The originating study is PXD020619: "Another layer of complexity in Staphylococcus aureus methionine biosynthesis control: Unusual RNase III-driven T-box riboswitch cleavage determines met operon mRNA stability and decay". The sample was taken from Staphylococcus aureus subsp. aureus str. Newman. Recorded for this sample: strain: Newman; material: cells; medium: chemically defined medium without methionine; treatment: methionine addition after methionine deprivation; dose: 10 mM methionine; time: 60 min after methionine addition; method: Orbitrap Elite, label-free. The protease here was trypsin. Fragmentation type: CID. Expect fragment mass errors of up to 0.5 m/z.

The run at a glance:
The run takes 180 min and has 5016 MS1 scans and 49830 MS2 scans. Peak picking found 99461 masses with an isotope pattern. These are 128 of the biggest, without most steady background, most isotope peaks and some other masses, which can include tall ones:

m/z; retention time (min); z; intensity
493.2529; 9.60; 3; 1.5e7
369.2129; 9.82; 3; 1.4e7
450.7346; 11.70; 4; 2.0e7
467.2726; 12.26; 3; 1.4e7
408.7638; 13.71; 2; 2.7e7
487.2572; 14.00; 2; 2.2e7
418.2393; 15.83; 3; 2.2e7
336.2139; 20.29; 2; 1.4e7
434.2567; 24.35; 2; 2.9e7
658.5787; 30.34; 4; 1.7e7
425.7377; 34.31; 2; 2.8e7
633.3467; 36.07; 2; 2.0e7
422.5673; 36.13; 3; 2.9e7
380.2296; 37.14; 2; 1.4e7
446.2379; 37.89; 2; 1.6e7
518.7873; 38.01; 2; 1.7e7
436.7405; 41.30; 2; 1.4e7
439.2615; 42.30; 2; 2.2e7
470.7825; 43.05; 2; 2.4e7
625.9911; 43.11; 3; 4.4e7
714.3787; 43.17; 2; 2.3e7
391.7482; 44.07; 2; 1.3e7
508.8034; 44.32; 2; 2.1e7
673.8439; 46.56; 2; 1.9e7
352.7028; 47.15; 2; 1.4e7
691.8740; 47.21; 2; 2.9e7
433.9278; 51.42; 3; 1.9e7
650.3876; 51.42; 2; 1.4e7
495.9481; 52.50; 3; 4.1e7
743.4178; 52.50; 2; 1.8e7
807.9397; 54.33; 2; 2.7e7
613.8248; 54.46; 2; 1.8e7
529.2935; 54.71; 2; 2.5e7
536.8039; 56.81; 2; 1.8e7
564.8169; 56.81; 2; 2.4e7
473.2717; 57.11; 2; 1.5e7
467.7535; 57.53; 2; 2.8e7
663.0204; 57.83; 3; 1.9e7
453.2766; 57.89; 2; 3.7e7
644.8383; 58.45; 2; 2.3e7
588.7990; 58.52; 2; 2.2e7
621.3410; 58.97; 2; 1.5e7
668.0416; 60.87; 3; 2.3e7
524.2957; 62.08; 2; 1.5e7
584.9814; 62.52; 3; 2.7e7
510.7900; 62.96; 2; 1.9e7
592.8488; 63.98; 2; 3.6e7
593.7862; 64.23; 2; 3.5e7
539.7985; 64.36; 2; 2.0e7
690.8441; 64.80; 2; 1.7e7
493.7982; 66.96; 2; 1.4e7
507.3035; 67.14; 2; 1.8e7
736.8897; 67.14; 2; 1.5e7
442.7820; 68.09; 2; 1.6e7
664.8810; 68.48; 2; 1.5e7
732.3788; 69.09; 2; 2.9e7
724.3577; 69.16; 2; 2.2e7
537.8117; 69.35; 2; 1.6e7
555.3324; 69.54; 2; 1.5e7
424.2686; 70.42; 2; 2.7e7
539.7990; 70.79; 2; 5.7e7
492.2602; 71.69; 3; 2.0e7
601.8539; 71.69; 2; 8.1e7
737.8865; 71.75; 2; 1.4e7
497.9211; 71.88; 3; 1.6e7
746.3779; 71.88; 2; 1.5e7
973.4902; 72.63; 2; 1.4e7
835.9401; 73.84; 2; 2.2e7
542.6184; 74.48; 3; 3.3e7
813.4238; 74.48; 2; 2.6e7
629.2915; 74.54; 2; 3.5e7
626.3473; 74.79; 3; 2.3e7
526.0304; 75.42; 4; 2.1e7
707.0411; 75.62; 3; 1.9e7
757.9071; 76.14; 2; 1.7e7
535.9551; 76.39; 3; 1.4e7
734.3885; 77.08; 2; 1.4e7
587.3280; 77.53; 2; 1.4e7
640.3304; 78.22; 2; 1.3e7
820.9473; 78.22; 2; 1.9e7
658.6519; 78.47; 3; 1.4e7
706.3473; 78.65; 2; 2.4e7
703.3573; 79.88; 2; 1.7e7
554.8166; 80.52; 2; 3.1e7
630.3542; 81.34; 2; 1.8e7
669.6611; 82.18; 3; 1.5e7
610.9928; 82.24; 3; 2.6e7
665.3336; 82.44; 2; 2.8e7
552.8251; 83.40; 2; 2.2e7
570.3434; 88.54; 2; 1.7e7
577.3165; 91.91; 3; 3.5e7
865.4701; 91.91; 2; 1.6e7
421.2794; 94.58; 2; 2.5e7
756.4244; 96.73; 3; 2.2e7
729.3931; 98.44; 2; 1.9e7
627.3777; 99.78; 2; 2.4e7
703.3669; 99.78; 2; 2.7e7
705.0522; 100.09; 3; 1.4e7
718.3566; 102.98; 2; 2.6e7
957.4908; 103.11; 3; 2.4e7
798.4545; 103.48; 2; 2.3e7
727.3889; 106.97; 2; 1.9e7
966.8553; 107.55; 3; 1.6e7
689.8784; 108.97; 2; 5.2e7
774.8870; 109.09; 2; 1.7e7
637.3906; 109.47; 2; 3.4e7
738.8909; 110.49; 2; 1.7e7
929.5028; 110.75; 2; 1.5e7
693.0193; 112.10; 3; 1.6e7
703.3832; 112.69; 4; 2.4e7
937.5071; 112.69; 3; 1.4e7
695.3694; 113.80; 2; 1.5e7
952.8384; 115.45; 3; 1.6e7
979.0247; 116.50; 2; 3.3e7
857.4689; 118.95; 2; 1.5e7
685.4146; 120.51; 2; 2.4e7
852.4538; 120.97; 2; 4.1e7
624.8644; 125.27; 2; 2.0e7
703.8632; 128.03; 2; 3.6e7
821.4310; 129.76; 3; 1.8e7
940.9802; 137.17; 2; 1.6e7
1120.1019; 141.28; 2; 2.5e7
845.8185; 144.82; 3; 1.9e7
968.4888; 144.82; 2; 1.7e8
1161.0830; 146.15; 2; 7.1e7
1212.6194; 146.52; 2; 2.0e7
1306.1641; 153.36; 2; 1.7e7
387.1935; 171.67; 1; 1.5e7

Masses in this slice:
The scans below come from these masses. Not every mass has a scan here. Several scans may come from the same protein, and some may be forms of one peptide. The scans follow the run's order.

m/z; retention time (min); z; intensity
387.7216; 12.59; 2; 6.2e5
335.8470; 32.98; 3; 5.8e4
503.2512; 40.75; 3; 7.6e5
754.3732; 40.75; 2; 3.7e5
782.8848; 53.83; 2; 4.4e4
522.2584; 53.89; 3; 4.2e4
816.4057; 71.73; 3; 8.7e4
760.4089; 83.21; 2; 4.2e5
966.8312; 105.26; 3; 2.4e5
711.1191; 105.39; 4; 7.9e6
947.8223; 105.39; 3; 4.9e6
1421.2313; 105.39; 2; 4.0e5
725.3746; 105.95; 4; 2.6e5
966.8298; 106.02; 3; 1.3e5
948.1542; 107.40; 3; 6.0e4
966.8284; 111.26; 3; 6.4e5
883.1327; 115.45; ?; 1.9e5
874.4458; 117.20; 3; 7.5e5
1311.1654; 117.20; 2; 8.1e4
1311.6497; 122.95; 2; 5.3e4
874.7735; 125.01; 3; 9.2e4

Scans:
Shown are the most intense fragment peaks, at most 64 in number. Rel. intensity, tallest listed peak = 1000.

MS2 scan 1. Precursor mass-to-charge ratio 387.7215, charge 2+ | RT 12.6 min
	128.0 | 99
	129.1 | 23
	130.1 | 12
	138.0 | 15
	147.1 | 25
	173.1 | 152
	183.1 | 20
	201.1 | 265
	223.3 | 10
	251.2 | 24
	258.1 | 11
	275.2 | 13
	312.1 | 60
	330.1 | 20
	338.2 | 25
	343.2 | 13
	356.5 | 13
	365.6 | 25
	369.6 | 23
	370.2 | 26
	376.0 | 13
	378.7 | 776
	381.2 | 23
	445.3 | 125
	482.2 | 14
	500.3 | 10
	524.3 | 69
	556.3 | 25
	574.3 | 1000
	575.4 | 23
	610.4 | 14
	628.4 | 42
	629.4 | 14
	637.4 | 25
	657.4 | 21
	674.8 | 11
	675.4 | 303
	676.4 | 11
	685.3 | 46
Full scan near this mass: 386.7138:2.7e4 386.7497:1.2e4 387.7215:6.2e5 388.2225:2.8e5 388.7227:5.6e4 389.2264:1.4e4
Sequence: VTEGLQK
Reliability: 0.80
Close rivals: something unlisted (0.20)
Peaks accounted for:
	128.0 | 99 ?
	129.1 | 23 ?
	130.1 | 12 ?
	138.0 | 15 ?
	147.1 | 25 y1
	173.1 | 152 a2
	183.1 | 20 b2-H2O
	201.1 | 265 b2
	223.3 | 10 ?
	251.2 | 24 ?
	258.1 | 11 ?
	275.2 | 13 y2
	312.1 | 60 b3-H2O
	330.1 | 20 b3
	338.2 | 25 y6^2
	343.2 | 13 ?
	356.5 | 13 ?
	365.6 | 25 ?
	369.6 | 23 ?
	370.2 | 26 y3-H2O
	376.0 | 13 ?
	378.7 | 776 p-H2O^2
	381.2 | 23 ?
	445.3 | 125 y4
	482.2 | 14 ?
	500.3 | 10 ?
	524.3 | 69 ?
	556.3 | 25 y5-H2O
	574.3 | 1000 y5
	575.4 | 23 y5 isotope
	610.4 | 14 ?
	628.4 | 42 b6
	629.4 | 14 b6 isotope
	637.4 | 25 ?
	657.4 | 21 y6-H2O
	674.8 | 11 ?
	675.4 | 303 y6
	676.4 | 11 y6 isotope
	685.3 | 46 ?

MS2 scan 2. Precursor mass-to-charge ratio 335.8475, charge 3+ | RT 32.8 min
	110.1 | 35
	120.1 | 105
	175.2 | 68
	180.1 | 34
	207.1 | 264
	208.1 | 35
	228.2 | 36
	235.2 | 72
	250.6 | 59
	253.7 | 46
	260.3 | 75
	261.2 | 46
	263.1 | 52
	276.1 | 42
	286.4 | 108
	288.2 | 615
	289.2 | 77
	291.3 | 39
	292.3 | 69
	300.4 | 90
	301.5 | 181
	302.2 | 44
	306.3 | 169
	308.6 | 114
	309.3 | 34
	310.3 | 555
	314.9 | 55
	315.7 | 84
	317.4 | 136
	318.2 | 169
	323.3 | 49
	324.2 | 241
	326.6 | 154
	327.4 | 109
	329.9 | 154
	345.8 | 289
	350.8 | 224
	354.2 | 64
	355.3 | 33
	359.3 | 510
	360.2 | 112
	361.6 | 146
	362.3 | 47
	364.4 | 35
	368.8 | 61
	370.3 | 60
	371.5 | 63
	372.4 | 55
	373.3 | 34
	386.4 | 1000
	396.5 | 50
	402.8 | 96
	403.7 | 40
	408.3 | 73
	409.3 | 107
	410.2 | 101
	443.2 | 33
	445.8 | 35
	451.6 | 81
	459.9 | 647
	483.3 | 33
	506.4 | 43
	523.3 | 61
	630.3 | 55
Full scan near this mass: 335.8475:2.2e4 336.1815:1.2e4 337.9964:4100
Sequence: SFHQFAIR
Reliability: 0.99
Peaks accounted for:
	110.1 | 35 H immonium
	120.1 | 105 F immonium
	175.2 | 68 y1
	180.1 | 34 ?
	207.1 | 264 a2
	208.1 | 35 ?
	228.2 | 36 ?
	235.2 | 72 b2
	250.6 | 59 ?
	253.7 | 46 y4^2
	260.3 | 75 ?
	261.2 | 46 ?
	263.1 | 52 ?
	276.1 | 42 ?
	286.4 | 108 ?
	288.2 | 615 y2
	289.2 | 77 ?
	291.3 | 39 ?
	292.3 | 69 ?
	300.4 | 90 ?
	301.5 | 181 ?
	302.2 | 44 ?
	306.3 | 169 ?
	308.6 | 114 ?
	309.3 | 34 ?
	310.3 | 555 ?
	314.9 | 55 ?
	315.7 | 84 ?
	317.4 | 136 ?
	318.2 | 169 ?
	323.3 | 49 ?
	324.2 | 241 b5^2
	326.6 | 154 ?
	327.4 | 109 ?
	329.9 | 154 p-H2O^3
	345.8 | 289 ?
	350.8 | 224 b6-H2O^2
	354.2 | 64 b3-H2O
	355.3 | 33 ?
	359.3 | 510 y3
	360.2 | 112 y3 isotope
	361.6 | 146 ?
	362.3 | 47 ?
	364.4 | 35 ?
	368.8 | 61 ?
	370.3 | 60 ?
	371.5 | 63 ?
	372.4 | 55 ?
	373.3 | 34 ?
	386.4 | 1000 y6^2
	396.5 | 50 ?
	402.8 | 96 ?
	403.7 | 40 ?
	408.3 | 73 ?
	409.3 | 107 ?
	410.2 | 101 ?
	443.2 | 33 ?
	445.8 | 35 ?
	451.6 | 81 ?
	459.9 | 647 y7^2
	483.3 | 33 ?
	506.4 | 43 y4
	523.3 | 61 ?
	630.3 | 55 ?

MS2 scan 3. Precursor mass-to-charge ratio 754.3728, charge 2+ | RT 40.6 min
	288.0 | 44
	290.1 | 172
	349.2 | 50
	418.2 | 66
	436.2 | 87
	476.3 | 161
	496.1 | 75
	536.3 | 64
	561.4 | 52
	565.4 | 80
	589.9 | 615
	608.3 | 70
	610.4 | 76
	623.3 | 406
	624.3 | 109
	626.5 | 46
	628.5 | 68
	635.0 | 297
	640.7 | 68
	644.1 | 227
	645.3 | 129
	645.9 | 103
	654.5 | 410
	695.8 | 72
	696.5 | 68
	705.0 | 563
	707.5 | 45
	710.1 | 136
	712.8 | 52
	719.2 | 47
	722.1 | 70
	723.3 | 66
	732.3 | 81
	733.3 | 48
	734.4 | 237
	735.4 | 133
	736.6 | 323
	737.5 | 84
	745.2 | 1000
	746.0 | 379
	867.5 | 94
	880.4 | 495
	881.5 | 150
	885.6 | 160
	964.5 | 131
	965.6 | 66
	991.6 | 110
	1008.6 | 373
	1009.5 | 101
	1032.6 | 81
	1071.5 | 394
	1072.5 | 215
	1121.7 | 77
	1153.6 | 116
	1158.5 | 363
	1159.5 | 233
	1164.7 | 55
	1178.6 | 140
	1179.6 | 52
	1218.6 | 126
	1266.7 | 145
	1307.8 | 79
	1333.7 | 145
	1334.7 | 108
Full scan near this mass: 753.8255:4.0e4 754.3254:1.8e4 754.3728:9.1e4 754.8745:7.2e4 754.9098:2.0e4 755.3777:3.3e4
Sequence: VTEGLQKEFGEDR
Reliability: 0.99
Peaks accounted for:
	288.0 | 44 ?
	290.1 | 172 y2
	349.2 | 50 ?
	418.2 | 66 ?
	436.2 | 87 ?
	476.3 | 161 y4
	496.1 | 75 ?
	536.3 | 64 ?
	561.4 | 52 y9^2
	565.4 | 80 ?
	589.9 | 615 y10^2
	608.3 | 70 ?
	610.4 | 76 b6-H2O
	623.3 | 406 y5
	624.3 | 109 y5 isotope
	626.5 | 46 ?
	628.5 | 68 b6
	635.0 | 297 ?
	640.7 | 68 ?
	644.1 | 227 ?
	645.3 | 129 ?
	645.9 | 103 ?
	654.5 | 410 y11^2
	695.8 | 72 ?
	696.5 | 68 ?
	705.0 | 563 y12^2
	707.5 | 45 ?
	710.1 | 136 ?
	712.8 | 52 ?
	719.2 | 47 ?
	722.1 | 70 ?
	723.3 | 66 ?
	732.3 | 81 ?
	733.3 | 48 ?
	734.4 | 237 y6-H2O
	735.4 | 133 y6-H2O isotope
	736.6 | 323 ?
	737.5 | 84 ?
	745.2 | 1000 p-H2O^2
	746.0 | 379 ?
	867.5 | 94 b8-H2O
	880.4 | 495 y7
	881.5 | 150 y7 isotope
	885.6 | 160 b8
	964.5 | 131 ?
	965.6 | 66 ?
	991.6 | 110 y8-NH3
	1008.6 | 373 y8
	1009.5 | 101 y8 isotope
	1032.6 | 81 b9
	1071.5 | 394 b10-H2O
	1072.5 | 215 b10-H2O isotope
	1121.7 | 77 y9
	1153.6 | 116 ?
	1158.5 | 363 ?
	1159.5 | 233 ?
	1164.7 | 55 ?
	1178.6 | 140 y10
	1179.6 | 52 y10 isotope
	1218.6 | 126 b11
	1266.7 | 145 ?
	1307.8 | 79 y11
	1333.7 | 145 b12
	1334.7 | 108 b12 isotope

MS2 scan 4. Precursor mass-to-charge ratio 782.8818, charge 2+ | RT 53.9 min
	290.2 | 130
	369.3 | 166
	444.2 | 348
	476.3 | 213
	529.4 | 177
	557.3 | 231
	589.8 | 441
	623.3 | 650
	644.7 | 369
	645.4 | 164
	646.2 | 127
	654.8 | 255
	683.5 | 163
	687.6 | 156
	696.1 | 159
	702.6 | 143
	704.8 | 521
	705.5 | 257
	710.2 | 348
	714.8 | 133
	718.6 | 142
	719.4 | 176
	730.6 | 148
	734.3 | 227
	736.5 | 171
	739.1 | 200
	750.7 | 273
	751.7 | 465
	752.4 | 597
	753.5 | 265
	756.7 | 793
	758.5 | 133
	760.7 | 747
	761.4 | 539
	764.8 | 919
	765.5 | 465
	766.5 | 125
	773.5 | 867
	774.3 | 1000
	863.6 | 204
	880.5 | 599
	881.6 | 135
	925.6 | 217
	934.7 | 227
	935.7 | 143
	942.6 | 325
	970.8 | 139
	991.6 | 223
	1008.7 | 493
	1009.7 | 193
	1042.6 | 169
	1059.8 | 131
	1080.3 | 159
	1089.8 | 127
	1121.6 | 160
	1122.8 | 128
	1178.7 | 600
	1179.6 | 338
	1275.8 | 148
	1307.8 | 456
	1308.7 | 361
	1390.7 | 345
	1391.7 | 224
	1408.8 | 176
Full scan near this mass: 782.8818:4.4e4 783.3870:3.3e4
Relative to scan 3, this peptide measures about 57.02 Da heavier. Recurring here: scan 3's y5, y7, y8, y9, y10, y10^2, y11 and y12^2. Moved by the same mass: that scan's b8 to 942.6, b9 to 1089.8, b11 to 1275.8, b12 to 1390.7.
Sequence: [+57.0215]-VTEGLQKEFGEDR
Reliability: 0.90
Peaks accounted for:
	290.2 | 130 y2
	369.3 | 166 b3-H2O
	444.2 | 348 b4
	476.3 | 213 y4
	529.4 | 177 a5
	557.3 | 231 b5
	589.8 | 441 y10^2
	623.3 | 650 y5
	644.7 | 369 ?
	645.4 | 164 ?
	646.2 | 127 ?
	654.8 | 255 ?
	683.5 | 163 ?
	687.6 | 156 ?
	696.1 | 159 b12^2 or y12-H2O^2
	702.6 | 143 ?
	704.8 | 521 y12^2
	705.5 | 257 ?
	710.2 | 348 ?
	714.8 | 133 ?
	718.6 | 142 ?
	719.4 | 176 ?
	730.6 | 148 ?
	734.3 | 227 ?
	736.5 | 171 ?
	739.1 | 200 ?
	750.7 | 273 ?
	751.7 | 465 ?
	752.4 | 597 y6
	753.5 | 265 y6 isotope
	756.7 | 793 ?
	758.5 | 133 ?
	760.7 | 747 ?
	761.4 | 539 ?
	764.8 | 919 ?
	765.5 | 465 ?
	766.5 | 125 ?
	773.5 | 867 ?
	774.3 | 1000 p-H2O^2
	863.6 | 204 y7-NH3
	880.5 | 599 y7
	881.6 | 135 y7 isotope
	925.6 | 217 b8-NH3
	934.7 | 227 ?
	935.7 | 143 ?
	942.6 | 325 b8
	970.8 | 139 ?
	991.6 | 223 y8-NH3
	1008.7 | 493 y8
	1009.7 | 193 y8 isotope
	1042.6 | 169 ?
	1059.8 | 131 ?
	1080.3 | 159 ?
	1089.8 | 127 b9
	1121.6 | 160 y9
	1122.8 | 128 y9 isotope
	1178.7 | 600 y10
	1179.6 | 338 y10 isotope
	1275.8 | 148 b11
	1307.8 | 456 y11
	1308.7 | 361 y11 isotope
	1390.7 | 345 b12
	1391.7 | 224 b12 isotope
	1408.8 | 176 y12

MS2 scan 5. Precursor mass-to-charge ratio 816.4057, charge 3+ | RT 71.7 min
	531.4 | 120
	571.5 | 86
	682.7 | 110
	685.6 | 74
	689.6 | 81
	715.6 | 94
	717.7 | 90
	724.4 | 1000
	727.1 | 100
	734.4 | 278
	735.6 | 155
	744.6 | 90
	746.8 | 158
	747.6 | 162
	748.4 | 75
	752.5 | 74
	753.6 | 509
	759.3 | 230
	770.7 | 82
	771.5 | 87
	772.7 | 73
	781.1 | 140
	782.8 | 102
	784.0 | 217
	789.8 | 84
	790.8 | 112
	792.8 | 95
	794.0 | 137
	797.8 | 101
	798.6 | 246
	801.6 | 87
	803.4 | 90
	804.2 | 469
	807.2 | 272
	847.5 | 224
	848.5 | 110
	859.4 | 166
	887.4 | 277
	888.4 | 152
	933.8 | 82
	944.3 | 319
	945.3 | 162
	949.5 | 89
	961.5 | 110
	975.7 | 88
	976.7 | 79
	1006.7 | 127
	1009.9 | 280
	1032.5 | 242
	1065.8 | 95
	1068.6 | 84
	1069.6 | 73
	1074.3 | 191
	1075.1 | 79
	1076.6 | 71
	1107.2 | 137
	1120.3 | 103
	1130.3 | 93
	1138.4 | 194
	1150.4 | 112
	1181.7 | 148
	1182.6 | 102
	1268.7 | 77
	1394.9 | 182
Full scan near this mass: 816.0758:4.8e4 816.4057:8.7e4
Sequence: AVQEMLGHSDISTTQ[+0.9840]LYTHVSK at M+1
Reliability: 0.65
Close rivals: AVQ[+0.9840]EMLGHSDISTTQLYTHVSK at M+1 (0.15); AVQEMLGHSDISTTQLYTHVSK at M+2 (0.05)
Fragments explained for the first candidate:
	531.4 | 120 ?
	571.5 | 86 y5
	682.7 | 110 ?
	685.6 | 74 b13^2
	689.6 | 81 ?
	715.6 | 94 ?
	717.7 | 90 ?
	724.4 | 1000 ?
	727.1 | 100 ?
	734.4 | 278 y6
	735.6 | 155 y6 isotope
	744.6 | 90 ?
	746.8 | 158 ?
	747.6 | 162 y13^2
	748.4 | 75 ?
	752.5 | 74 ?
	753.6 | 509 y20-H2O^3
	759.3 | 230 ?
	770.7 | 82 ?
	771.5 | 87 ?
	772.7 | 73 ?
	781.1 | 140 ?
	782.8 | 102 ?
	784.0 | 217 ?
	789.8 | 84 ?
	790.8 | 112 ?
	792.8 | 95 ?
	794.0 | 137 ?
	797.8 | 101 ?
	798.6 | 246 ?
	801.6 | 87 ?
	803.4 | 90 ?
	804.2 | 469 ?
	807.2 | 272 ?
	847.5 | 224 y7
	848.5 | 110 y7 isotope
	859.4 | 166 y15^2
	887.4 | 277 ?
	888.4 | 152 ?
	933.8 | 82 ?
	944.3 | 319 y17^2
	945.3 | 162 ?
	949.5 | 89 ?
	961.5 | 110 ?
	975.7 | 88 ?
	976.7 | 79 ?
	1006.7 | 127 ?
	1009.9 | 280 y18^2
	1032.5 | 242 ?
	1065.8 | 95 ?
	1068.6 | 84 b10
	1069.6 | 73 ?
	1074.3 | 191 ?
	1075.1 | 79 ?
	1076.6 | 71 ?
	1107.2 | 137 b20^2
	1120.3 | 103 ?
	1130.3 | 93 ?
	1138.4 | 194 ?
	1150.4 | 112 ?
	1181.7 | 148 b11
	1182.6 | 102 b11 isotope
	1268.7 | 77 b12
	1394.9 | 182 ?

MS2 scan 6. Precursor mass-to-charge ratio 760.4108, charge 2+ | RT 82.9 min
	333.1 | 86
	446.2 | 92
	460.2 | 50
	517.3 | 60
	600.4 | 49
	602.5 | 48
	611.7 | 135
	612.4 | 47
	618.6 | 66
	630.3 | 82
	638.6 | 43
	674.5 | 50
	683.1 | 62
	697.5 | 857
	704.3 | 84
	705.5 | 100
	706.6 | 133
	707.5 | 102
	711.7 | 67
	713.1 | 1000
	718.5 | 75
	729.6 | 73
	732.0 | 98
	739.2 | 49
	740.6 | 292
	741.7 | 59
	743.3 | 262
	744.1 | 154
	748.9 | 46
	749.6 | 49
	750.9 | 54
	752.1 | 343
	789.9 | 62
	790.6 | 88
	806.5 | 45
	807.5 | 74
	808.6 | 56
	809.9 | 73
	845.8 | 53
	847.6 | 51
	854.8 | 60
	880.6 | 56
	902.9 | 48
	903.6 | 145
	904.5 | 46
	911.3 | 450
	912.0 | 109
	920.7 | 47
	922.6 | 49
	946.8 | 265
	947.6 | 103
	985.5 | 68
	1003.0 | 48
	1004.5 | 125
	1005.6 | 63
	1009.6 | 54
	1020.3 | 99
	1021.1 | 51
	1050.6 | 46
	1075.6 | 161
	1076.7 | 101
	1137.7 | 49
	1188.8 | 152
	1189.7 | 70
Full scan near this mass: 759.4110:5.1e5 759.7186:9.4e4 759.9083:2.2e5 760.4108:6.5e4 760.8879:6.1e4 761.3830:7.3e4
Sequence: unknown

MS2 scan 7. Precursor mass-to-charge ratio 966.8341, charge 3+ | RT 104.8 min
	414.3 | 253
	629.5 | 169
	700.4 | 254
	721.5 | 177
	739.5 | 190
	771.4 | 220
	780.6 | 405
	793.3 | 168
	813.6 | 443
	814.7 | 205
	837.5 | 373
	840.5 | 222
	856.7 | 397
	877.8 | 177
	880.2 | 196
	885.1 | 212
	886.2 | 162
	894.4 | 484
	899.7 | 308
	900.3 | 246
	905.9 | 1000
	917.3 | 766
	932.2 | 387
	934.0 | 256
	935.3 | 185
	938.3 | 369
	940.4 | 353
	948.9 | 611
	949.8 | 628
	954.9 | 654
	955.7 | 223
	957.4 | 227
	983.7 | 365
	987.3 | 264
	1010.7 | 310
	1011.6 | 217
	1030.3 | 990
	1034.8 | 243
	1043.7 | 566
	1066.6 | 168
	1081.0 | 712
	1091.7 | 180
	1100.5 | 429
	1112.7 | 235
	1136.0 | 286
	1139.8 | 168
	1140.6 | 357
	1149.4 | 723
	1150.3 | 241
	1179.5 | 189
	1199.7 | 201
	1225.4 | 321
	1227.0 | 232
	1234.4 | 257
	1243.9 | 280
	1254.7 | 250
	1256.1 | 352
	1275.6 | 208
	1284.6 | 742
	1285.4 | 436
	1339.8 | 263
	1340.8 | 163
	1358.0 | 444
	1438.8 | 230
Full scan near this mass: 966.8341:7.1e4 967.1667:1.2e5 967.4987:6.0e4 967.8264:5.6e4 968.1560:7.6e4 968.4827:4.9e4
Sequence: SPFGGGVHTPELH[+57.0215]ADNLEGILAQSPGLK
Reliability: 0.55
Close rivals: SPFGGGVHTPELHAD[+57.0215]NLEGILAQSPGLK (0.15); something unlisted (0.30)
Fragments explained for the first candidate:
	414.3 | 253 y4
	629.5 | 169 y6
	700.4 | 254 y7
	721.5 | 177 ?
	739.5 | 190 b8
	771.4 | 220 b15-H2O^2
	780.6 | 405 b15^2
	793.3 | 168 ?
	813.6 | 443 y8
	814.7 | 205 y8 isotope
	837.5 | 373 b16^2
	840.5 | 222 b9
	856.7 | 397 y25^3
	877.8 | 177 ?
	880.2 | 196 ?
	885.1 | 212 b17-H2O^2
	886.2 | 162 ?
	894.4 | 484 b17^2
	899.7 | 308 ?
	900.3 | 246 ?
	905.9 | 1000 y26^3
	917.3 | 766 y17^2
	932.2 | 387 ?
	934.0 | 256 ?
	935.3 | 185 ?
	938.3 | 369 ?
	940.4 | 353 ?
	948.9 | 611 ?
	949.8 | 628 ?
	954.9 | 654 ?
	955.7 | 223 ?
	957.4 | 227 ?
	983.7 | 365 y10
	987.3 | 264 b19^2
	1010.7 | 310 ?
	1011.6 | 217 ?
	1030.3 | 990 y19^2
	1034.8 | 243 b20-H2O^2
	1043.7 | 566 b20^2
	1066.6 | 168 b11
	1081.0 | 712 y20^2
	1091.7 | 180 ?
	1100.5 | 429 b21^2
	1112.7 | 235 y11
	1136.0 | 286 b22^2
	1139.8 | 168 ?
	1140.6 | 357 ?
	1149.4 | 723 y21^2
	1150.3 | 241 ?
	1179.5 | 189 b12
	1199.7 | 201 b23^2
	1225.4 | 321 ?
	1227.0 | 232 ?
	1234.4 | 257 b24-H2O^2
	1243.9 | 280 ?
	1254.7 | 250 ?
	1256.1 | 352 y24^2
	1275.6 | 208 ?
	1284.6 | 742 y25^2
	1285.4 | 436 ?
	1339.8 | 263 y13
	1340.8 | 163 y13 isotope
	1358.0 | 444 y26^2
	1438.8 | 230 ?

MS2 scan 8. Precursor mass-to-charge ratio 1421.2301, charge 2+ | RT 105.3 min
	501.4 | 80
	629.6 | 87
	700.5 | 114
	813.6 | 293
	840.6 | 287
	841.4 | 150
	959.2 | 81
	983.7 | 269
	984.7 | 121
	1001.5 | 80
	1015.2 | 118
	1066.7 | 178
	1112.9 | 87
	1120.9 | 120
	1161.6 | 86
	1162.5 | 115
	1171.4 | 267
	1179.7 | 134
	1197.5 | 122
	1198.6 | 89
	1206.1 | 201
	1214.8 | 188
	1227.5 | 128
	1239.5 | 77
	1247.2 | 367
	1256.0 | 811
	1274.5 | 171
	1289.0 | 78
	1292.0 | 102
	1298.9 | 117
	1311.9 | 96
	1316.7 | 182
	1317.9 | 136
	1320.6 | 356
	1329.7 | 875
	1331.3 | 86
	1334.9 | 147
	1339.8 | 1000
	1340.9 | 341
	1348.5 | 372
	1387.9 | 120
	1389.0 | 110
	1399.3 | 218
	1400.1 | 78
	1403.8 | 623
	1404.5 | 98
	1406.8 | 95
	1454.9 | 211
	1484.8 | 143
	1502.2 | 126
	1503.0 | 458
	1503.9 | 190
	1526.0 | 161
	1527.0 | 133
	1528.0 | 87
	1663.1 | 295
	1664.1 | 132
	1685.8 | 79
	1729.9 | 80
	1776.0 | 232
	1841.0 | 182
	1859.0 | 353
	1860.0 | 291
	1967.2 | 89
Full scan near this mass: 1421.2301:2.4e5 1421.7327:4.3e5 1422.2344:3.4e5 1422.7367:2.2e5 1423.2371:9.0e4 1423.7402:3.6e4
Sequence: SPFGGGVHTPELHADNLEGILAQSPGLK
Reliability: 0.99
Peaks accounted for:
	501.4 | 80 y5
	629.6 | 87 ?
	700.5 | 114 y7
	813.6 | 293 y8
	840.6 | 287 b9
	841.4 | 150 b9 isotope
	959.2 | 81 ?
	983.7 | 269 y10
	984.7 | 121 y10 isotope
	1001.5 | 80 ?
	1015.2 | 118 b20^2
	1066.7 | 178 b11
	1112.9 | 87 ?
	1120.9 | 120 y21^2
	1161.6 | 86 b12-H2O
	1162.5 | 115 ?
	1171.4 | 267 ?
	1179.7 | 134 b12
	1197.5 | 122 ?
	1198.6 | 89 ?
	1206.1 | 201 ?
	1214.8 | 188 b24^2
	1227.5 | 128 ?
	1239.5 | 77 ?
	1247.2 | 367 ?
	1256.0 | 811 y25^2
	1274.5 | 171 ?
	1289.0 | 78 ?
	1292.0 | 102 ?
	1298.9 | 117 ?
	1311.9 | 96 ?
	1316.7 | 182 b13
	1317.9 | 136 ?
	1320.6 | 356 ?
	1329.7 | 875 y26^2
	1331.3 | 86 ?
	1334.9 | 147 ?
	1339.8 | 1000 y13
	1340.9 | 341 y13 isotope
	1348.5 | 372 b27^2
	1387.9 | 120 b14
	1389.0 | 110 b14 isotope
	1399.3 | 218 ?
	1400.1 | 78 ?
	1403.8 | 623 ?
	1404.5 | 98 ?
	1406.8 | 95 ?
	1454.9 | 211 y14
	1484.8 | 143 b15-H2O
	1502.2 | 126 ?
	1503.0 | 458 b15
	1503.9 | 190 b15 isotope
	1526.0 | 161 y15
	1527.0 | 133 y15 isotope
	1528.0 | 87 ?
	1663.1 | 295 y16
	1664.1 | 132 y16 isotope
	1685.8 | 79 ?
	1729.9 | 80 b17
	1776.0 | 232 y17
	1841.0 | 182 b18-H2O
	1859.0 | 353 b18
	1860.0 | 291 b18 isotope
	1967.2 | 89 ?

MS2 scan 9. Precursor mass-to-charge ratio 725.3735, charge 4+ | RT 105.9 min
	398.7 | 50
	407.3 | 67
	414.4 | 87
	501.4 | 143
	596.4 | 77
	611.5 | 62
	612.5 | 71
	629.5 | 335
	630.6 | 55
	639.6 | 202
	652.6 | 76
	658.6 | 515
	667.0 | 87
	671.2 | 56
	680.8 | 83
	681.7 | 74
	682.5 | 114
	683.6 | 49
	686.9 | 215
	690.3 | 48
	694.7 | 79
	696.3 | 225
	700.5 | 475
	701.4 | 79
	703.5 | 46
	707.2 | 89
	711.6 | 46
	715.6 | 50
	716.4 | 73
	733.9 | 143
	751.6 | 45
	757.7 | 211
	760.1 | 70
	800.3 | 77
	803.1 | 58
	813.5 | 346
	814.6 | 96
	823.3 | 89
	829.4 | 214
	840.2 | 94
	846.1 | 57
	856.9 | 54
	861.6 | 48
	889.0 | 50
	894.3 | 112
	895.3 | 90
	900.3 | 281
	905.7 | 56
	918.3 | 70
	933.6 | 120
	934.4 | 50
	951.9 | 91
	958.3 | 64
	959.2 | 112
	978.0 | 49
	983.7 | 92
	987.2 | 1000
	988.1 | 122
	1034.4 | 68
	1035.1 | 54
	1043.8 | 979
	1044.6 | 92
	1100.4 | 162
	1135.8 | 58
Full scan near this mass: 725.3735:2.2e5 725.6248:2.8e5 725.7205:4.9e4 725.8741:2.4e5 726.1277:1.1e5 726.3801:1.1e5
Sequence: SPFGGGVHTPELH[+57.0215]ADNLEGILAQSPGLK
Reliability: 0.20
Close rivals: [+57.0215]-SPFGGGVHTPELHADNLEGILAQSPGLK (0.15); SPFGGGVH[+57.0215]TPELHADNLEGILAQSPGLK (0.15); SPFGGGVHTPELHAD[+57.0215]NLEGILAQSPGLK (0.05); something unlisted (0.45)
Fragments explained for the first candidate:
	398.7 | 50 ?
	407.3 | 67 y8^2
	414.4 | 87 y4
	501.4 | 143 y5
	596.4 | 77 ?
	611.5 | 62 y6-H2O
	612.5 | 71 ?
	629.5 | 335 y6
	630.6 | 55 y6 isotope
	639.6 | 202 b18^3
	652.6 | 76 ?
	658.6 | 515 b19^3
	667.0 | 87 ?
	671.2 | 56 ?
	680.8 | 83 ?
	681.7 | 74 ?
	682.5 | 114 y7-H2O
	683.6 | 49 y7-H2O isotope
	686.9 | 215 ?
	690.3 | 48 ?
	694.7 | 79 ?
	696.3 | 225 b20^3
	700.5 | 475 y7
	701.4 | 79 y7 isotope
	703.5 | 46 ?
	707.2 | 89 ?
	711.6 | 46 ?
	715.6 | 50 ?
	716.4 | 73 ?
	733.9 | 143 b21^3
	751.6 | 45 ?
	757.7 | 211 b22^3
	760.1 | 70 ?
	800.3 | 77 ?
	803.1 | 58 ?
	813.5 | 346 y8
	814.6 | 96 y8 isotope
	823.3 | 89 ?
	829.4 | 214 ?
	840.2 | 94 ?
	846.1 | 57 ?
	856.9 | 54 ?
	861.6 | 48 ?
	889.0 | 50 ?
	894.3 | 112 b17^2
	895.3 | 90 ?
	900.3 | 281 ?
	905.7 | 56 ?
	918.3 | 70 ?
	933.6 | 120 ?
	934.4 | 50 ?
	951.9 | 91 ?
	958.3 | 64 ?
	959.2 | 112 ?
	978.0 | 49 ?
	983.7 | 92 y10
	987.2 | 1000 b19^2
	988.1 | 122 ?
	1034.4 | 68 ?
	1035.1 | 54 ?
	1043.8 | 979 b20^2
	1044.6 | 92 ?
	1100.4 | 162 b21^2
	1135.8 | 58 b22^2

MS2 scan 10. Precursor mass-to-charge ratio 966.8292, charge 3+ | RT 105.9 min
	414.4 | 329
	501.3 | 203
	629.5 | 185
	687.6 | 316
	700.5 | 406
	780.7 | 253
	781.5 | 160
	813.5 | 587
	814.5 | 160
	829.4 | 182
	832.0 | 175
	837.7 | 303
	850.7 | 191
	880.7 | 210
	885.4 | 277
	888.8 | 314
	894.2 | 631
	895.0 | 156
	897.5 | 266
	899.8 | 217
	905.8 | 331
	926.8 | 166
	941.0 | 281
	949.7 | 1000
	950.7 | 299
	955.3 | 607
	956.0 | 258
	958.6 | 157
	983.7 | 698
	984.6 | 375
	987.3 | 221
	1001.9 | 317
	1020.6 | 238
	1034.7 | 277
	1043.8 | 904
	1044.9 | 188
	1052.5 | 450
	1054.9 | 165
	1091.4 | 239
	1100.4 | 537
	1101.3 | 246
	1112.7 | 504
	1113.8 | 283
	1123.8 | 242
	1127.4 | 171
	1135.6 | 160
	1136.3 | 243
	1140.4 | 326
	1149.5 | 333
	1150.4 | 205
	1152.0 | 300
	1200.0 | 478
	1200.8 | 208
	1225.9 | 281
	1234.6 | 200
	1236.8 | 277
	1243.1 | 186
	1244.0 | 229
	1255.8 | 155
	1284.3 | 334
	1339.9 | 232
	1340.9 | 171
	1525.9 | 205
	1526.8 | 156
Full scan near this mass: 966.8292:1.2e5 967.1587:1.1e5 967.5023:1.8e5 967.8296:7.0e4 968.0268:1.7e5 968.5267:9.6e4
Against scan 8, this peptide measures about 57.02 Da heavier. The peaks in common include scan 8's y5, y7, y8, y10, y13 and y15. Moved by the same mass, divided by the ion's charge: that scan's b9 to 897.5, b12 to 1236.8, b20^2 to 1043.8, b24^2 to 1243.1, y21^2 to 1149.5.
Sequence: SPFGGGVH[+57.0215]TPELHADNLEGILAQSPGLK
Reliability: 0.70
Close rivals: [+57.0215]-SPFGGGVHTPELHADNLEGILAQSPGLK (0.15); something unlisted (0.15)
Fragments explained for the first candidate:
	414.4 | 329 y4
	501.3 | 203 y5
	629.5 | 185 y6
	687.6 | 316 b13^2
	700.5 | 406 y7
	780.7 | 253 b15^2
	781.5 | 160 ?
	813.5 | 587 y8
	814.5 | 160 y8 isotope
	829.4 | 182 ?
	832.0 | 175 y16^2
	837.7 | 303 b16^2 or y24^3
	850.7 | 191 ?
	880.7 | 210 ?
	885.4 | 277 ?
	888.8 | 314 y17^2
	894.2 | 631 b17^2
	895.0 | 156 ?
	897.5 | 266 b9
	899.8 | 217 ?
	905.8 | 331 y26^3
	926.8 | 166 y9
	941.0 | 281 ?
	949.7 | 1000 b18-H2O^2
	950.7 | 299 ?
	955.3 | 607 ?
	956.0 | 258 ?
	958.6 | 157 b18^2
	983.7 | 698 y10
	984.6 | 375 y10 isotope
	987.3 | 221 b19^2
	1001.9 | 317 y19^2
	1020.6 | 238 ?
	1034.7 | 277 b20-H2O^2
	1043.8 | 904 b20^2
	1044.9 | 188 ?
	1052.5 | 450 y20^2
	1054.9 | 165 ?
	1091.4 | 239 ?
	1100.4 | 537 b21^2
	1101.3 | 246 ?
	1112.7 | 504 y11
	1113.8 | 283 y11 isotope
	1123.8 | 242 ?
	1127.4 | 171 ?
	1135.6 | 160 b22^2
	1136.3 | 243 ?
	1140.4 | 326 ?
	1149.5 | 333 y21^2
	1150.4 | 205 ?
	1152.0 | 300 ?
	1200.0 | 478 b23^2
	1200.8 | 208 ?
	1225.9 | 281 y12
	1234.6 | 200 ?
	1236.8 | 277 b12
	1243.1 | 186 b24^2
	1244.0 | 229 ?
	1255.8 | 155 y24^2
	1284.3 | 334 y25^2
	1339.9 | 232 y13
	1340.9 | 171 y13 isotope
	1525.9 | 205 y15
	1526.8 | 156 y15 isotope

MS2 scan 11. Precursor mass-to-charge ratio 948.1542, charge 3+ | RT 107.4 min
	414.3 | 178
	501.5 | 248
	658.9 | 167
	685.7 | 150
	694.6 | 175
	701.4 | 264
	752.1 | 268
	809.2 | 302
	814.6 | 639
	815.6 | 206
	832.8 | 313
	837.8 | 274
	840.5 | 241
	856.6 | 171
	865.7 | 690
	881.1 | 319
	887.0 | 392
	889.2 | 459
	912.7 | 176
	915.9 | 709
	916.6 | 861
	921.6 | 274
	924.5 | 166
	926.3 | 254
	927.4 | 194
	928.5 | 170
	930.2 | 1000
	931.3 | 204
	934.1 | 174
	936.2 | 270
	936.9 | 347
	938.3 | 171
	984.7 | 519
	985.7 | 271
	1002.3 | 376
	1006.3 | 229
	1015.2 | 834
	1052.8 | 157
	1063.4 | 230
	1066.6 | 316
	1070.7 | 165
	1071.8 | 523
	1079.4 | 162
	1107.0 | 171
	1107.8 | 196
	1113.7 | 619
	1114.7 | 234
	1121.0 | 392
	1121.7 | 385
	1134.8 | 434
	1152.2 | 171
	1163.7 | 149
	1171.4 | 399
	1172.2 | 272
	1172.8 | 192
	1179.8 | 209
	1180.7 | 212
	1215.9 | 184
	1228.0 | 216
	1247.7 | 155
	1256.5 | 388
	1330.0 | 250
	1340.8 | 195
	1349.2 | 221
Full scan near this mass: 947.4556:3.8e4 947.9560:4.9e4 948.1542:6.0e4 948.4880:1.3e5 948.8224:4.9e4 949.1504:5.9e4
Compared with scan 8, this peptide measures about 1.00 Da heavier. The peaks in common include scan 8's b9, b11, b12, b20^2, y5, y21^2, y25^2 and y26^2.
Sequence: SPFGGGVHTPELHADNLEGILAQ[+0.9840]SPGLK
Reliability: 0.98
Peaks accounted for:
	414.3 | 178 y4
	501.5 | 248 y5
	658.9 | 167 b13^2
	685.7 | 150 b14-H2O^2
	694.6 | 175 b14^2
	701.4 | 264 y7
	752.1 | 268 b15^2
	809.2 | 302 b16^2
	814.6 | 639 y8
	815.6 | 206 y8 isotope
	832.8 | 313 y16^2
	837.8 | 274 ?
	840.5 | 241 b9
	856.6 | 171 b17-H2O^2
	865.7 | 690 b17^2
	881.1 | 319 ?
	887.0 | 392 y26^3
	889.2 | 459 y17^2
	912.7 | 176 ?
	915.9 | 709 ?
	916.6 | 861 ?
	921.6 | 274 ?
	924.5 | 166 ?
	926.3 | 254 ?
	927.4 | 194 ?
	928.5 | 170 ?
	930.2 | 1000 b18^2
	931.3 | 204 ?
	934.1 | 174 ?
	936.2 | 270 ?
	936.9 | 347 ?
	938.3 | 171 ?
	984.7 | 519 y10
	985.7 | 271 y10 isotope
	1002.3 | 376 y19^2
	1006.3 | 229 b20-H2O^2
	1015.2 | 834 b20^2
	1052.8 | 157 y20^2
	1063.4 | 230 ?
	1066.6 | 316 b11
	1070.7 | 165 ?
	1071.8 | 523 b21^2
	1079.4 | 162 ?
	1107.0 | 171 b22^2
	1107.8 | 196 ?
	1113.7 | 619 y11
	1114.7 | 234 y11 isotope
	1121.0 | 392 y21^2
	1121.7 | 385 ?
	1134.8 | 434 ?
	1152.2 | 171 ?
	1163.7 | 149 ?
	1171.4 | 399 ?
	1172.2 | 272 ?
	1172.8 | 192 ?
	1179.8 | 209 b12
	1180.7 | 212 ?
	1215.9 | 184 ?
	1228.0 | 216 y24^2
	1247.7 | 155 ?
	1256.5 | 388 y25^2
	1330.0 | 250 y26^2
	1340.8 | 195 y13
	1349.2 | 221 ?

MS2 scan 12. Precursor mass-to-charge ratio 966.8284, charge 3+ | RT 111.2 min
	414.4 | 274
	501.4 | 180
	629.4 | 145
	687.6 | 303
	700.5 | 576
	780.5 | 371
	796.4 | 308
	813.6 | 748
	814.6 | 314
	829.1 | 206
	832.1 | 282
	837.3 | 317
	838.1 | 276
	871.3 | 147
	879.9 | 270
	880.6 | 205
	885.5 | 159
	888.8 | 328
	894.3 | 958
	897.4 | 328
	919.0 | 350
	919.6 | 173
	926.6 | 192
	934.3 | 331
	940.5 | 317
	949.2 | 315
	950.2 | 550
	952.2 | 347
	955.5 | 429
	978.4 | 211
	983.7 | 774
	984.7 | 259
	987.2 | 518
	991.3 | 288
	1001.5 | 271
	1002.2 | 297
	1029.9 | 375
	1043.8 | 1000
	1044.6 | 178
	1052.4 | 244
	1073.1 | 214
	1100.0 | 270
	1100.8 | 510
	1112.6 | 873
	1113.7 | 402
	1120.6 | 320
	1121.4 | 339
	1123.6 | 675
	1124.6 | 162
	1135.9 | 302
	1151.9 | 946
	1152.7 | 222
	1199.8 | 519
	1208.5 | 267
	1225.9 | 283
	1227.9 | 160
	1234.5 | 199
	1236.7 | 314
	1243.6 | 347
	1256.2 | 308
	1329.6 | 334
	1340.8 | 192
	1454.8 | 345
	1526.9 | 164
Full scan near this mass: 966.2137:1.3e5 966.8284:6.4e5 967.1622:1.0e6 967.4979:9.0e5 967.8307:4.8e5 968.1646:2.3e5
Sequence: [+57.0215]-SPFGGGVHTPELHADNLEGILAQSPGLK
Reliability: 0.40
Close rivals: SPFGGGVH[+57.0215]TPELHADNLEGILAQSPGLK (0.05); something unlisted (0.55)
Fragments explained for the first candidate:
	414.4 | 274 y4
	501.4 | 180 y5
	629.4 | 145 y6
	687.6 | 303 b13^2
	700.5 | 576 y7
	780.5 | 371 b15^2
	796.4 | 308 b8
	813.6 | 748 y8
	814.6 | 314 y8 isotope
	829.1 | 206 ?
	832.1 | 282 y16^2
	837.3 | 317 b16^2
	838.1 | 276 ?
	871.3 | 147 ?
	879.9 | 270 ?
	880.6 | 205 ?
	885.5 | 159 ?
	888.8 | 328 y17^2
	894.3 | 958 b17^2
	897.4 | 328 b9
	919.0 | 350 y27^3
	919.6 | 173 ?
	926.6 | 192 y9
	934.3 | 331 ?
	940.5 | 317 ?
	949.2 | 315 ?
	950.2 | 550 ?
	952.2 | 347 ?
	955.5 | 429 ?
	978.4 | 211 ?
	983.7 | 774 y10
	984.7 | 259 y10 isotope
	987.2 | 518 b19^2
	991.3 | 288 ?
	1001.5 | 271 y19^2
	1002.2 | 297 ?
	1029.9 | 375 ?
	1043.8 | 1000 b20^2
	1044.6 | 178 ?
	1052.4 | 244 y20^2
	1073.1 | 214 ?
	1100.0 | 270 b21^2
	1100.8 | 510 ?
	1112.6 | 873 y11
	1113.7 | 402 y11 isotope
	1120.6 | 320 y21^2
	1121.4 | 339 ?
	1123.6 | 675 b11
	1124.6 | 162 b11 isotope
	1135.9 | 302 b22^2
	1151.9 | 946 ?
	1152.7 | 222 ?
	1199.8 | 519 b23^2
	1208.5 | 267 ?
	1225.9 | 283 y12
	1227.9 | 160 ?
	1234.5 | 199 ?
	1236.7 | 314 b12
	1243.6 | 347 b24^2
	1256.2 | 308 ?
	1329.6 | 334 y26^2
	1340.8 | 192 ?
	1454.8 | 345 y14
	1526.9 | 164 ?

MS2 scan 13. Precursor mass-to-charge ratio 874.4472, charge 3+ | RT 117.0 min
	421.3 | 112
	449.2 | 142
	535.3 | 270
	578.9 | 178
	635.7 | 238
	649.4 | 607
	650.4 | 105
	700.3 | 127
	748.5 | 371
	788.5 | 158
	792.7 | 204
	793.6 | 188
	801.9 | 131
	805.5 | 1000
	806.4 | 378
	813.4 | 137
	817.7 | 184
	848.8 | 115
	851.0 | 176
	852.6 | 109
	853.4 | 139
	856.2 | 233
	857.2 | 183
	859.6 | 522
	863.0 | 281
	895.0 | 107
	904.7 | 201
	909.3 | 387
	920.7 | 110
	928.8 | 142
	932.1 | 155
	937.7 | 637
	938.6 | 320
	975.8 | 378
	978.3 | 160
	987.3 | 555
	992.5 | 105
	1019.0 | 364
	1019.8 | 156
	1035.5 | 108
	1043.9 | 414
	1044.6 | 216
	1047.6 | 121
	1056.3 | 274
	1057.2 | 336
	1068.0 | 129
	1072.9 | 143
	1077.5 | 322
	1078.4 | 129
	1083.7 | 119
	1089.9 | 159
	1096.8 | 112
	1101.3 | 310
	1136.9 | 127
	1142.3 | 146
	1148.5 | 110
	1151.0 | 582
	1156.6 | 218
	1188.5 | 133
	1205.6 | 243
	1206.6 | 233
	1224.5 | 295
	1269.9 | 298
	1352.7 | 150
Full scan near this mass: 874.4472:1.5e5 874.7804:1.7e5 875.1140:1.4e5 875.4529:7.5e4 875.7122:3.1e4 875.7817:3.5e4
Sequence: TELKNDQDVLIFGEDVGVNGGVFR
Reliability: 0.99
Peaks accounted for:
	421.3 | 112 y3
	449.2 | 142 ?
	535.3 | 270 y5
	578.9 | 178 b10^2
	635.7 | 238 ?
	649.4 | 607 y6
	650.4 | 105 y6 isotope
	700.3 | 127 ?
	748.5 | 371 y7
	788.5 | 158 y8-NH3
	792.7 | 204 ?
	793.6 | 188 ?
	801.9 | 131 b14^2
	805.5 | 1000 y8
	806.4 | 378 y8 isotope
	813.4 | 137 ?
	817.7 | 184 ?
	848.8 | 115 ?
	851.0 | 176 ?
	852.6 | 109 ?
	853.4 | 139 ?
	856.2 | 233 ?
	857.2 | 183 ?
	859.6 | 522 b15^2
	863.0 | 281 ?
	895.0 | 107 ?
	904.7 | 201 y9
	909.3 | 387 b16^2
	920.7 | 110 ?
	928.8 | 142 ?
	932.1 | 155 ?
	937.7 | 637 b17^2
	938.6 | 320 ?
	975.8 | 378 ?
	978.3 | 160 ?
	987.3 | 555 b18^2
	992.5 | 105 ?
	1019.0 | 364 y19^2
	1019.8 | 156 ?
	1035.5 | 108 ?
	1043.9 | 414 b19^2
	1044.6 | 216 ?
	1047.6 | 121 ?
	1056.3 | 274 ?
	1057.2 | 336 ?
	1068.0 | 129 ?
	1072.9 | 143 b20^2
	1077.5 | 322 ?
	1078.4 | 129 ?
	1083.7 | 119 ?
	1089.9 | 159 ?
	1096.8 | 112 ?
	1101.3 | 310 b21^2
	1136.9 | 127 ?
	1142.3 | 146 ?
	1148.5 | 110 y11
	1151.0 | 582 b22^2
	1156.6 | 218 b10
	1188.5 | 133 ?
	1205.6 | 243 y12
	1206.6 | 233 y12 isotope
	1224.5 | 295 b23^2
	1269.9 | 298 ?
	1352.7 | 150 y13

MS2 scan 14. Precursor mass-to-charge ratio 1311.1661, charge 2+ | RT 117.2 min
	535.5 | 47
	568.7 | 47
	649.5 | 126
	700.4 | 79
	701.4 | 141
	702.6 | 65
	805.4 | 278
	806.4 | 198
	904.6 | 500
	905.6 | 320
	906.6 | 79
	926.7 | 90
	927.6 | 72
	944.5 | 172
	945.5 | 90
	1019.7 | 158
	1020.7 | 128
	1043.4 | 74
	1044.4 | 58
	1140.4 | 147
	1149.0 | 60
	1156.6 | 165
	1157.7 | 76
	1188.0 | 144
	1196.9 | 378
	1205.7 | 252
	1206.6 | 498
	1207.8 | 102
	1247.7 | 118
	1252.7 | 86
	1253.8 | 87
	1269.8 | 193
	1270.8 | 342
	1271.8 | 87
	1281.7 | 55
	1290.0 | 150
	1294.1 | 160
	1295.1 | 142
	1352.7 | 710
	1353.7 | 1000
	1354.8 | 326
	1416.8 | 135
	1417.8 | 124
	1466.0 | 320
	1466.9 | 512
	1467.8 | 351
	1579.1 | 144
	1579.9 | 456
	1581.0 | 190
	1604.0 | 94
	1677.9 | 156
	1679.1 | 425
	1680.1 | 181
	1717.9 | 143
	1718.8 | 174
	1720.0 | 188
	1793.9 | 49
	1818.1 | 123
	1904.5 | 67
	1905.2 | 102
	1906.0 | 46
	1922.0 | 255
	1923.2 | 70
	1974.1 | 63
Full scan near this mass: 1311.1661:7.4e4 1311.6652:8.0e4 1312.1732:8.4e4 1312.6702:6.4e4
The same neutral mass as scan 13, at another charge and at about the same time. Shared peaks include that scan's b10, y5, y6, y8, y9, y12 and y13.
Sequence: TELKNDQDVLIFGEDVGVNGGVFR
Reliability: 0.99
Peaks accounted for:
	535.5 | 47 y5
	568.7 | 47 ?
	649.5 | 126 y6
	700.4 | 79 ?
	701.4 | 141 b6
	702.6 | 65 b6 isotope
	805.4 | 278 y8
	806.4 | 198 ?
	904.6 | 500 y9
	905.6 | 320 y9 isotope
	906.6 | 79 ?
	926.7 | 90 ?
	927.6 | 72 ?
	944.5 | 172 b8
	945.5 | 90 b8 isotope
	1019.7 | 158 y10
	1020.7 | 128 y10 isotope
	1043.4 | 74 b9
	1044.4 | 58 b9 isotope
	1140.4 | 147 ?
	1149.0 | 60 ?
	1156.6 | 165 b10
	1157.7 | 76 b10 isotope
	1188.0 | 144 ?
	1196.9 | 378 ?
	1205.7 | 252 y12
	1206.6 | 498 ?
	1207.8 | 102 ?
	1247.7 | 118 ?
	1252.7 | 86 b11-NH3
	1253.8 | 87 ?
	1269.8 | 193 b11
	1270.8 | 342 ?
	1271.8 | 87 ?
	1281.7 | 55 ?
	1290.0 | 150 ?
	1294.1 | 160 ?
	1295.1 | 142 ?
	1352.7 | 710 y13
	1353.7 | 1000 ?
	1354.8 | 326 ?
	1416.8 | 135 b12
	1417.8 | 124 b12 isotope
	1466.0 | 320 y14
	1466.9 | 512 ?
	1467.8 | 351 ?
	1579.1 | 144 ?
	1579.9 | 456 ?
	1581.0 | 190 ?
	1604.0 | 94 ?
	1677.9 | 156 y16
	1679.1 | 425 ?
	1680.1 | 181 ?
	1717.9 | 143 b15
	1718.8 | 174 b15 isotope
	1720.0 | 188 ?
	1793.9 | 49 ?
	1818.1 | 123 ?
	1904.5 | 67 ?
	1905.2 | 102 ?
	1906.0 | 46 ?
	1922.0 | 255 ?
	1923.2 | 70 ?
	1974.1 | 63 ?

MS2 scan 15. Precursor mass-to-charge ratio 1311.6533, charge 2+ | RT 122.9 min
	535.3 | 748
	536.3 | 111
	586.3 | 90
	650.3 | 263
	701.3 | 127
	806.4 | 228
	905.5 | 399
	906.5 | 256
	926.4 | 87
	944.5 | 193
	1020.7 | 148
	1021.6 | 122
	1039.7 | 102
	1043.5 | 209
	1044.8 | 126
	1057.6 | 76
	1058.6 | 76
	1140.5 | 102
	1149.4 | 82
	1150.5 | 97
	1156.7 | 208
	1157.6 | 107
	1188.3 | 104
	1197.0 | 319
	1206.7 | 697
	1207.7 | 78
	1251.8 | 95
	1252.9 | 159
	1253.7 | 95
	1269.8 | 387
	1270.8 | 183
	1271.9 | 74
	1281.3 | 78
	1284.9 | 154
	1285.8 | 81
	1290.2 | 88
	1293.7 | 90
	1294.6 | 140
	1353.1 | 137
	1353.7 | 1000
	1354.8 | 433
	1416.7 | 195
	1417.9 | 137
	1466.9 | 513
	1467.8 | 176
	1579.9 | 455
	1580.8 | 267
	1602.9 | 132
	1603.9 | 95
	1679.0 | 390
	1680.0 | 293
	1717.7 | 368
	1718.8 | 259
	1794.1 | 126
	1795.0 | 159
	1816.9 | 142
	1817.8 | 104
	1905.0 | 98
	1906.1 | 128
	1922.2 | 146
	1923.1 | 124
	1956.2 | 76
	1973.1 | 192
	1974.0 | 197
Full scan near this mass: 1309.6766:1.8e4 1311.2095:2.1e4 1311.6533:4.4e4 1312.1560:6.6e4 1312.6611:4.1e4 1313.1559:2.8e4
Relative to scan 14, this peptide measures about 0.97 Da heavier. Recurring here: that scan's b6, b8, b9, b10, b11, b12, b15 and y5.
Sequence: TELKNDQDVLIFGEDVGVN[+0.9840]GGVFR
Reliability: 0.95
Peaks accounted for:
	535.3 | 748 y5
	536.3 | 111 y5 isotope
	586.3 | 90 b5
	650.3 | 263 y6
	701.3 | 127 b6
	806.4 | 228 y8
	905.5 | 399 y9
	906.5 | 256 y9 isotope
	926.4 | 87 b8-H2O
	944.5 | 193 b8
	1020.7 | 148 y10
	1021.6 | 122 ?
	1039.7 | 102 ?
	1043.5 | 209 b9
	1044.8 | 126 ?
	1057.6 | 76 ?
	1058.6 | 76 ?
	1140.5 | 102 ?
	1149.4 | 82 ?
	1150.5 | 97 ?
	1156.7 | 208 b10
	1157.6 | 107 b10 isotope
	1188.3 | 104 ?
	1197.0 | 319 y22^2
	1206.7 | 697 y12
	1207.7 | 78 y12 isotope
	1251.8 | 95 b11-H2O
	1252.9 | 159 ?
	1253.7 | 95 ?
	1269.8 | 387 b11
	1270.8 | 183 b11 isotope
	1271.9 | 74 ?
	1281.3 | 78 ?
	1284.9 | 154 ?
	1285.8 | 81 ?
	1290.2 | 88 ?
	1293.7 | 90 ?
	1294.6 | 140 ?
	1353.1 | 137 ?
	1353.7 | 1000 y13
	1354.8 | 433 y13 isotope
	1416.7 | 195 b12
	1417.9 | 137 b12 isotope
	1466.9 | 513 y14
	1467.8 | 176 y14 isotope
	1579.9 | 455 y15
	1580.8 | 267 y15 isotope
	1602.9 | 132 b14
	1603.9 | 95 b14 isotope
	1679.0 | 390 y16
	1680.0 | 293 y16 isotope
	1717.7 | 368 b15
	1718.8 | 259 b15 isotope
	1794.1 | 126 y17
	1795.0 | 159 y17 isotope
	1816.9 | 142 b16
	1817.8 | 104 b16 isotope
	1905.0 | 98 y18-NH3
	1906.1 | 128 y18-NH3 isotope
	1922.2 | 146 ?
	1923.1 | 124 ?
	1956.2 | 76 ?
	1973.1 | 192 b18
	1974.0 | 197 b18 isotope

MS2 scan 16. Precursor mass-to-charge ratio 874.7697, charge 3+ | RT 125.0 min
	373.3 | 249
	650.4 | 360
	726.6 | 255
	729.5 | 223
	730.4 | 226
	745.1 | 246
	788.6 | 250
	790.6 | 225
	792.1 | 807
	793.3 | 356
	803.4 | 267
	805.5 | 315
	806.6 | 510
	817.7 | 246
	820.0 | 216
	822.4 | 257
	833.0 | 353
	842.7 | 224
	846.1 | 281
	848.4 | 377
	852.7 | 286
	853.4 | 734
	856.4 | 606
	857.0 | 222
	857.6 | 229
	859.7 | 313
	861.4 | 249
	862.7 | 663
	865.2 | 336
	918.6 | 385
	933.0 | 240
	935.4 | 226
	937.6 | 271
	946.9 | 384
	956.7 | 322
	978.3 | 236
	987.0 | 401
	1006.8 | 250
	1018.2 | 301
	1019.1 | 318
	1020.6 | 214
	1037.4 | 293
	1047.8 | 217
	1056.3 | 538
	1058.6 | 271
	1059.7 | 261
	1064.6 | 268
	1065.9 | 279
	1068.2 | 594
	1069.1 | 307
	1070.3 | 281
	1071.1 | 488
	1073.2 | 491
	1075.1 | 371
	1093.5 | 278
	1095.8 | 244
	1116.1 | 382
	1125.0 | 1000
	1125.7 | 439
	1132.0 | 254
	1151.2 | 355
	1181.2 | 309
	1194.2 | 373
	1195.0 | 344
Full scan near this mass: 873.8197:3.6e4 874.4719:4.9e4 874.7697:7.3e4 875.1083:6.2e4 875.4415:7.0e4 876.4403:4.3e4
Same neutral mass as scan 15, at another charge, but 2 min later. Shared peaks include that scan's y6, y8 and y10.
Sequence: TELKNDQDVLIFGEDVGVN[+0.9840]GGVFR
Reliability: 0.60
Close rivals: something unlisted (0.40)
Peaks accounted for:
	373.3 | 249 ?
	650.4 | 360 y6
	726.6 | 255 ?
	729.5 | 223 ?
	730.4 | 226 ?
	745.1 | 246 ?
	788.6 | 250 ?
	790.6 | 225 y15^2
	792.1 | 807 ?
	793.3 | 356 ?
	803.4 | 267 ?
	805.5 | 315 ?
	806.6 | 510 y8
	817.7 | 246 ?
	820.0 | 216 ?
	822.4 | 257 ?
	833.0 | 353 ?
	842.7 | 224 ?
	846.1 | 281 ?
	848.4 | 377 ?
	852.7 | 286 ?
	853.4 | 734 ?
	856.4 | 606 ?
	857.0 | 222 ?
	857.6 | 229 ?
	859.7 | 313 b15^2
	861.4 | 249 ?
	862.7 | 663 ?
	865.2 | 336 ?
	918.6 | 385 ?
	933.0 | 240 ?
	935.4 | 226 ?
	937.6 | 271 b17^2
	946.9 | 384 ?
	956.7 | 322 ?
	978.3 | 236 ?
	987.0 | 401 b18^2
	1006.8 | 250 ?
	1018.2 | 301 ?
	1019.1 | 318 y19^2
	1020.6 | 214 y10
	1037.4 | 293 ?
	1047.8 | 217 ?
	1056.3 | 538 ?
	1058.6 | 271 ?
	1059.7 | 261 ?
	1064.6 | 268 ?
	1065.9 | 279 ?
	1068.2 | 594 ?
	1069.1 | 307 ?
	1070.3 | 281 ?
	1071.1 | 488 ?
	1073.2 | 491 b20^2
	1075.1 | 371 ?
	1093.5 | 278 ?
	1095.8 | 244 ?
	1116.1 | 382 ?
	1125.0 | 1000 ?
	1125.7 | 439 ?
	1132.0 | 254 ?
	1151.2 | 355 b22^2
	1181.2 | 309 ?
	1194.2 | 373 ?
	1195.0 | 344 ?

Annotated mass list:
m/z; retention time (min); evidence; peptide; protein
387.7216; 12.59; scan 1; VTEGLQK (uncertain); pdhB, if the peptide is right
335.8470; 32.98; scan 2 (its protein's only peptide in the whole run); SFHQFAIR; xerD (rests on one peptide)
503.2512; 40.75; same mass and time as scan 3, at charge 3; VTEGLQKEFGEDR; pdhB
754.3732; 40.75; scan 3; VTEGLQKEFGEDR; pdhB
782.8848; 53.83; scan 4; [+57.0215]-VTEGLQKEFGEDR; pdhB
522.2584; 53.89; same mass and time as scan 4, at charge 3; [+57.0215]-VTEGLQKEFGEDR; pdhB
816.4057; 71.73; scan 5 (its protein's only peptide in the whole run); AVQEMLGHSDISTTQ[+0.9840]LYTHVSK at M+1 (uncertain); xerD (rests on one peptide)
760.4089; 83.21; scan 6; unassigned; -
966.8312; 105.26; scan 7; SPFGGGVHTPELH[+57.0215]ADNLEGILAQSPGLK (uncertain); pdhB, if the peptide is right
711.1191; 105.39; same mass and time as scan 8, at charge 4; SPFGGGVHTPELHADNLEGILAQSPGLK; pdhB
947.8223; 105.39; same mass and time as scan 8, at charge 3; SPFGGGVHTPELHADNLEGILAQSPGLK; pdhB
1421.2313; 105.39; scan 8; SPFGGGVHTPELHADNLEGILAQSPGLK; pdhB
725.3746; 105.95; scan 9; SPFGGGVHTPELH[+57.0215]ADNLEGILAQSPGLK (only a guess); pdhB, if the peptide is right
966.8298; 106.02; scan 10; SPFGGGVH[+57.0215]TPELHADNLEGILAQSPGLK (site uncertain); pdhB
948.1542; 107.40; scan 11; SPFGGGVHTPELHADNLEGILAQ[+0.9840]SPGLK; pdhB
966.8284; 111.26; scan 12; [+57.0215]-SPFGGGVHTPELHADNLEGILAQSPGLK (only a guess); pdhB, if the peptide is right
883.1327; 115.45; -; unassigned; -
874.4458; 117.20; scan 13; TELKNDQDVLIFGEDVGVNGGVFR; pdhB
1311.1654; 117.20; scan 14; TELKNDQDVLIFGEDVGVNGGVFR; pdhB
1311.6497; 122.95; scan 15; TELKNDQDVLIFGEDVGVN[+0.9840]GGVFR; pdhB
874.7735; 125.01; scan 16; TELKNDQDVLIFGEDVGVN[+0.9840]GGVFR (uncertain); pdhB, if the peptide is right

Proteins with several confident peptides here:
- Scans 2 and 5: 2 peptides of Tyrosine recombinase XerD (xerD, P0A0P2). These scans cover residues 79-86 and 260-281 of its 295 residues.
- Scans 3, 4, 8, 10, 11, 13, 14 and 15: 3 peptides of Pyruvate dehydrogenase E1 component subunit beta (pdhB, P0A0A3). These scans cover residues 16-52 and 117-144 of its 325 residues. Scans 1, 7, 9, 12 and 16 may belong here too.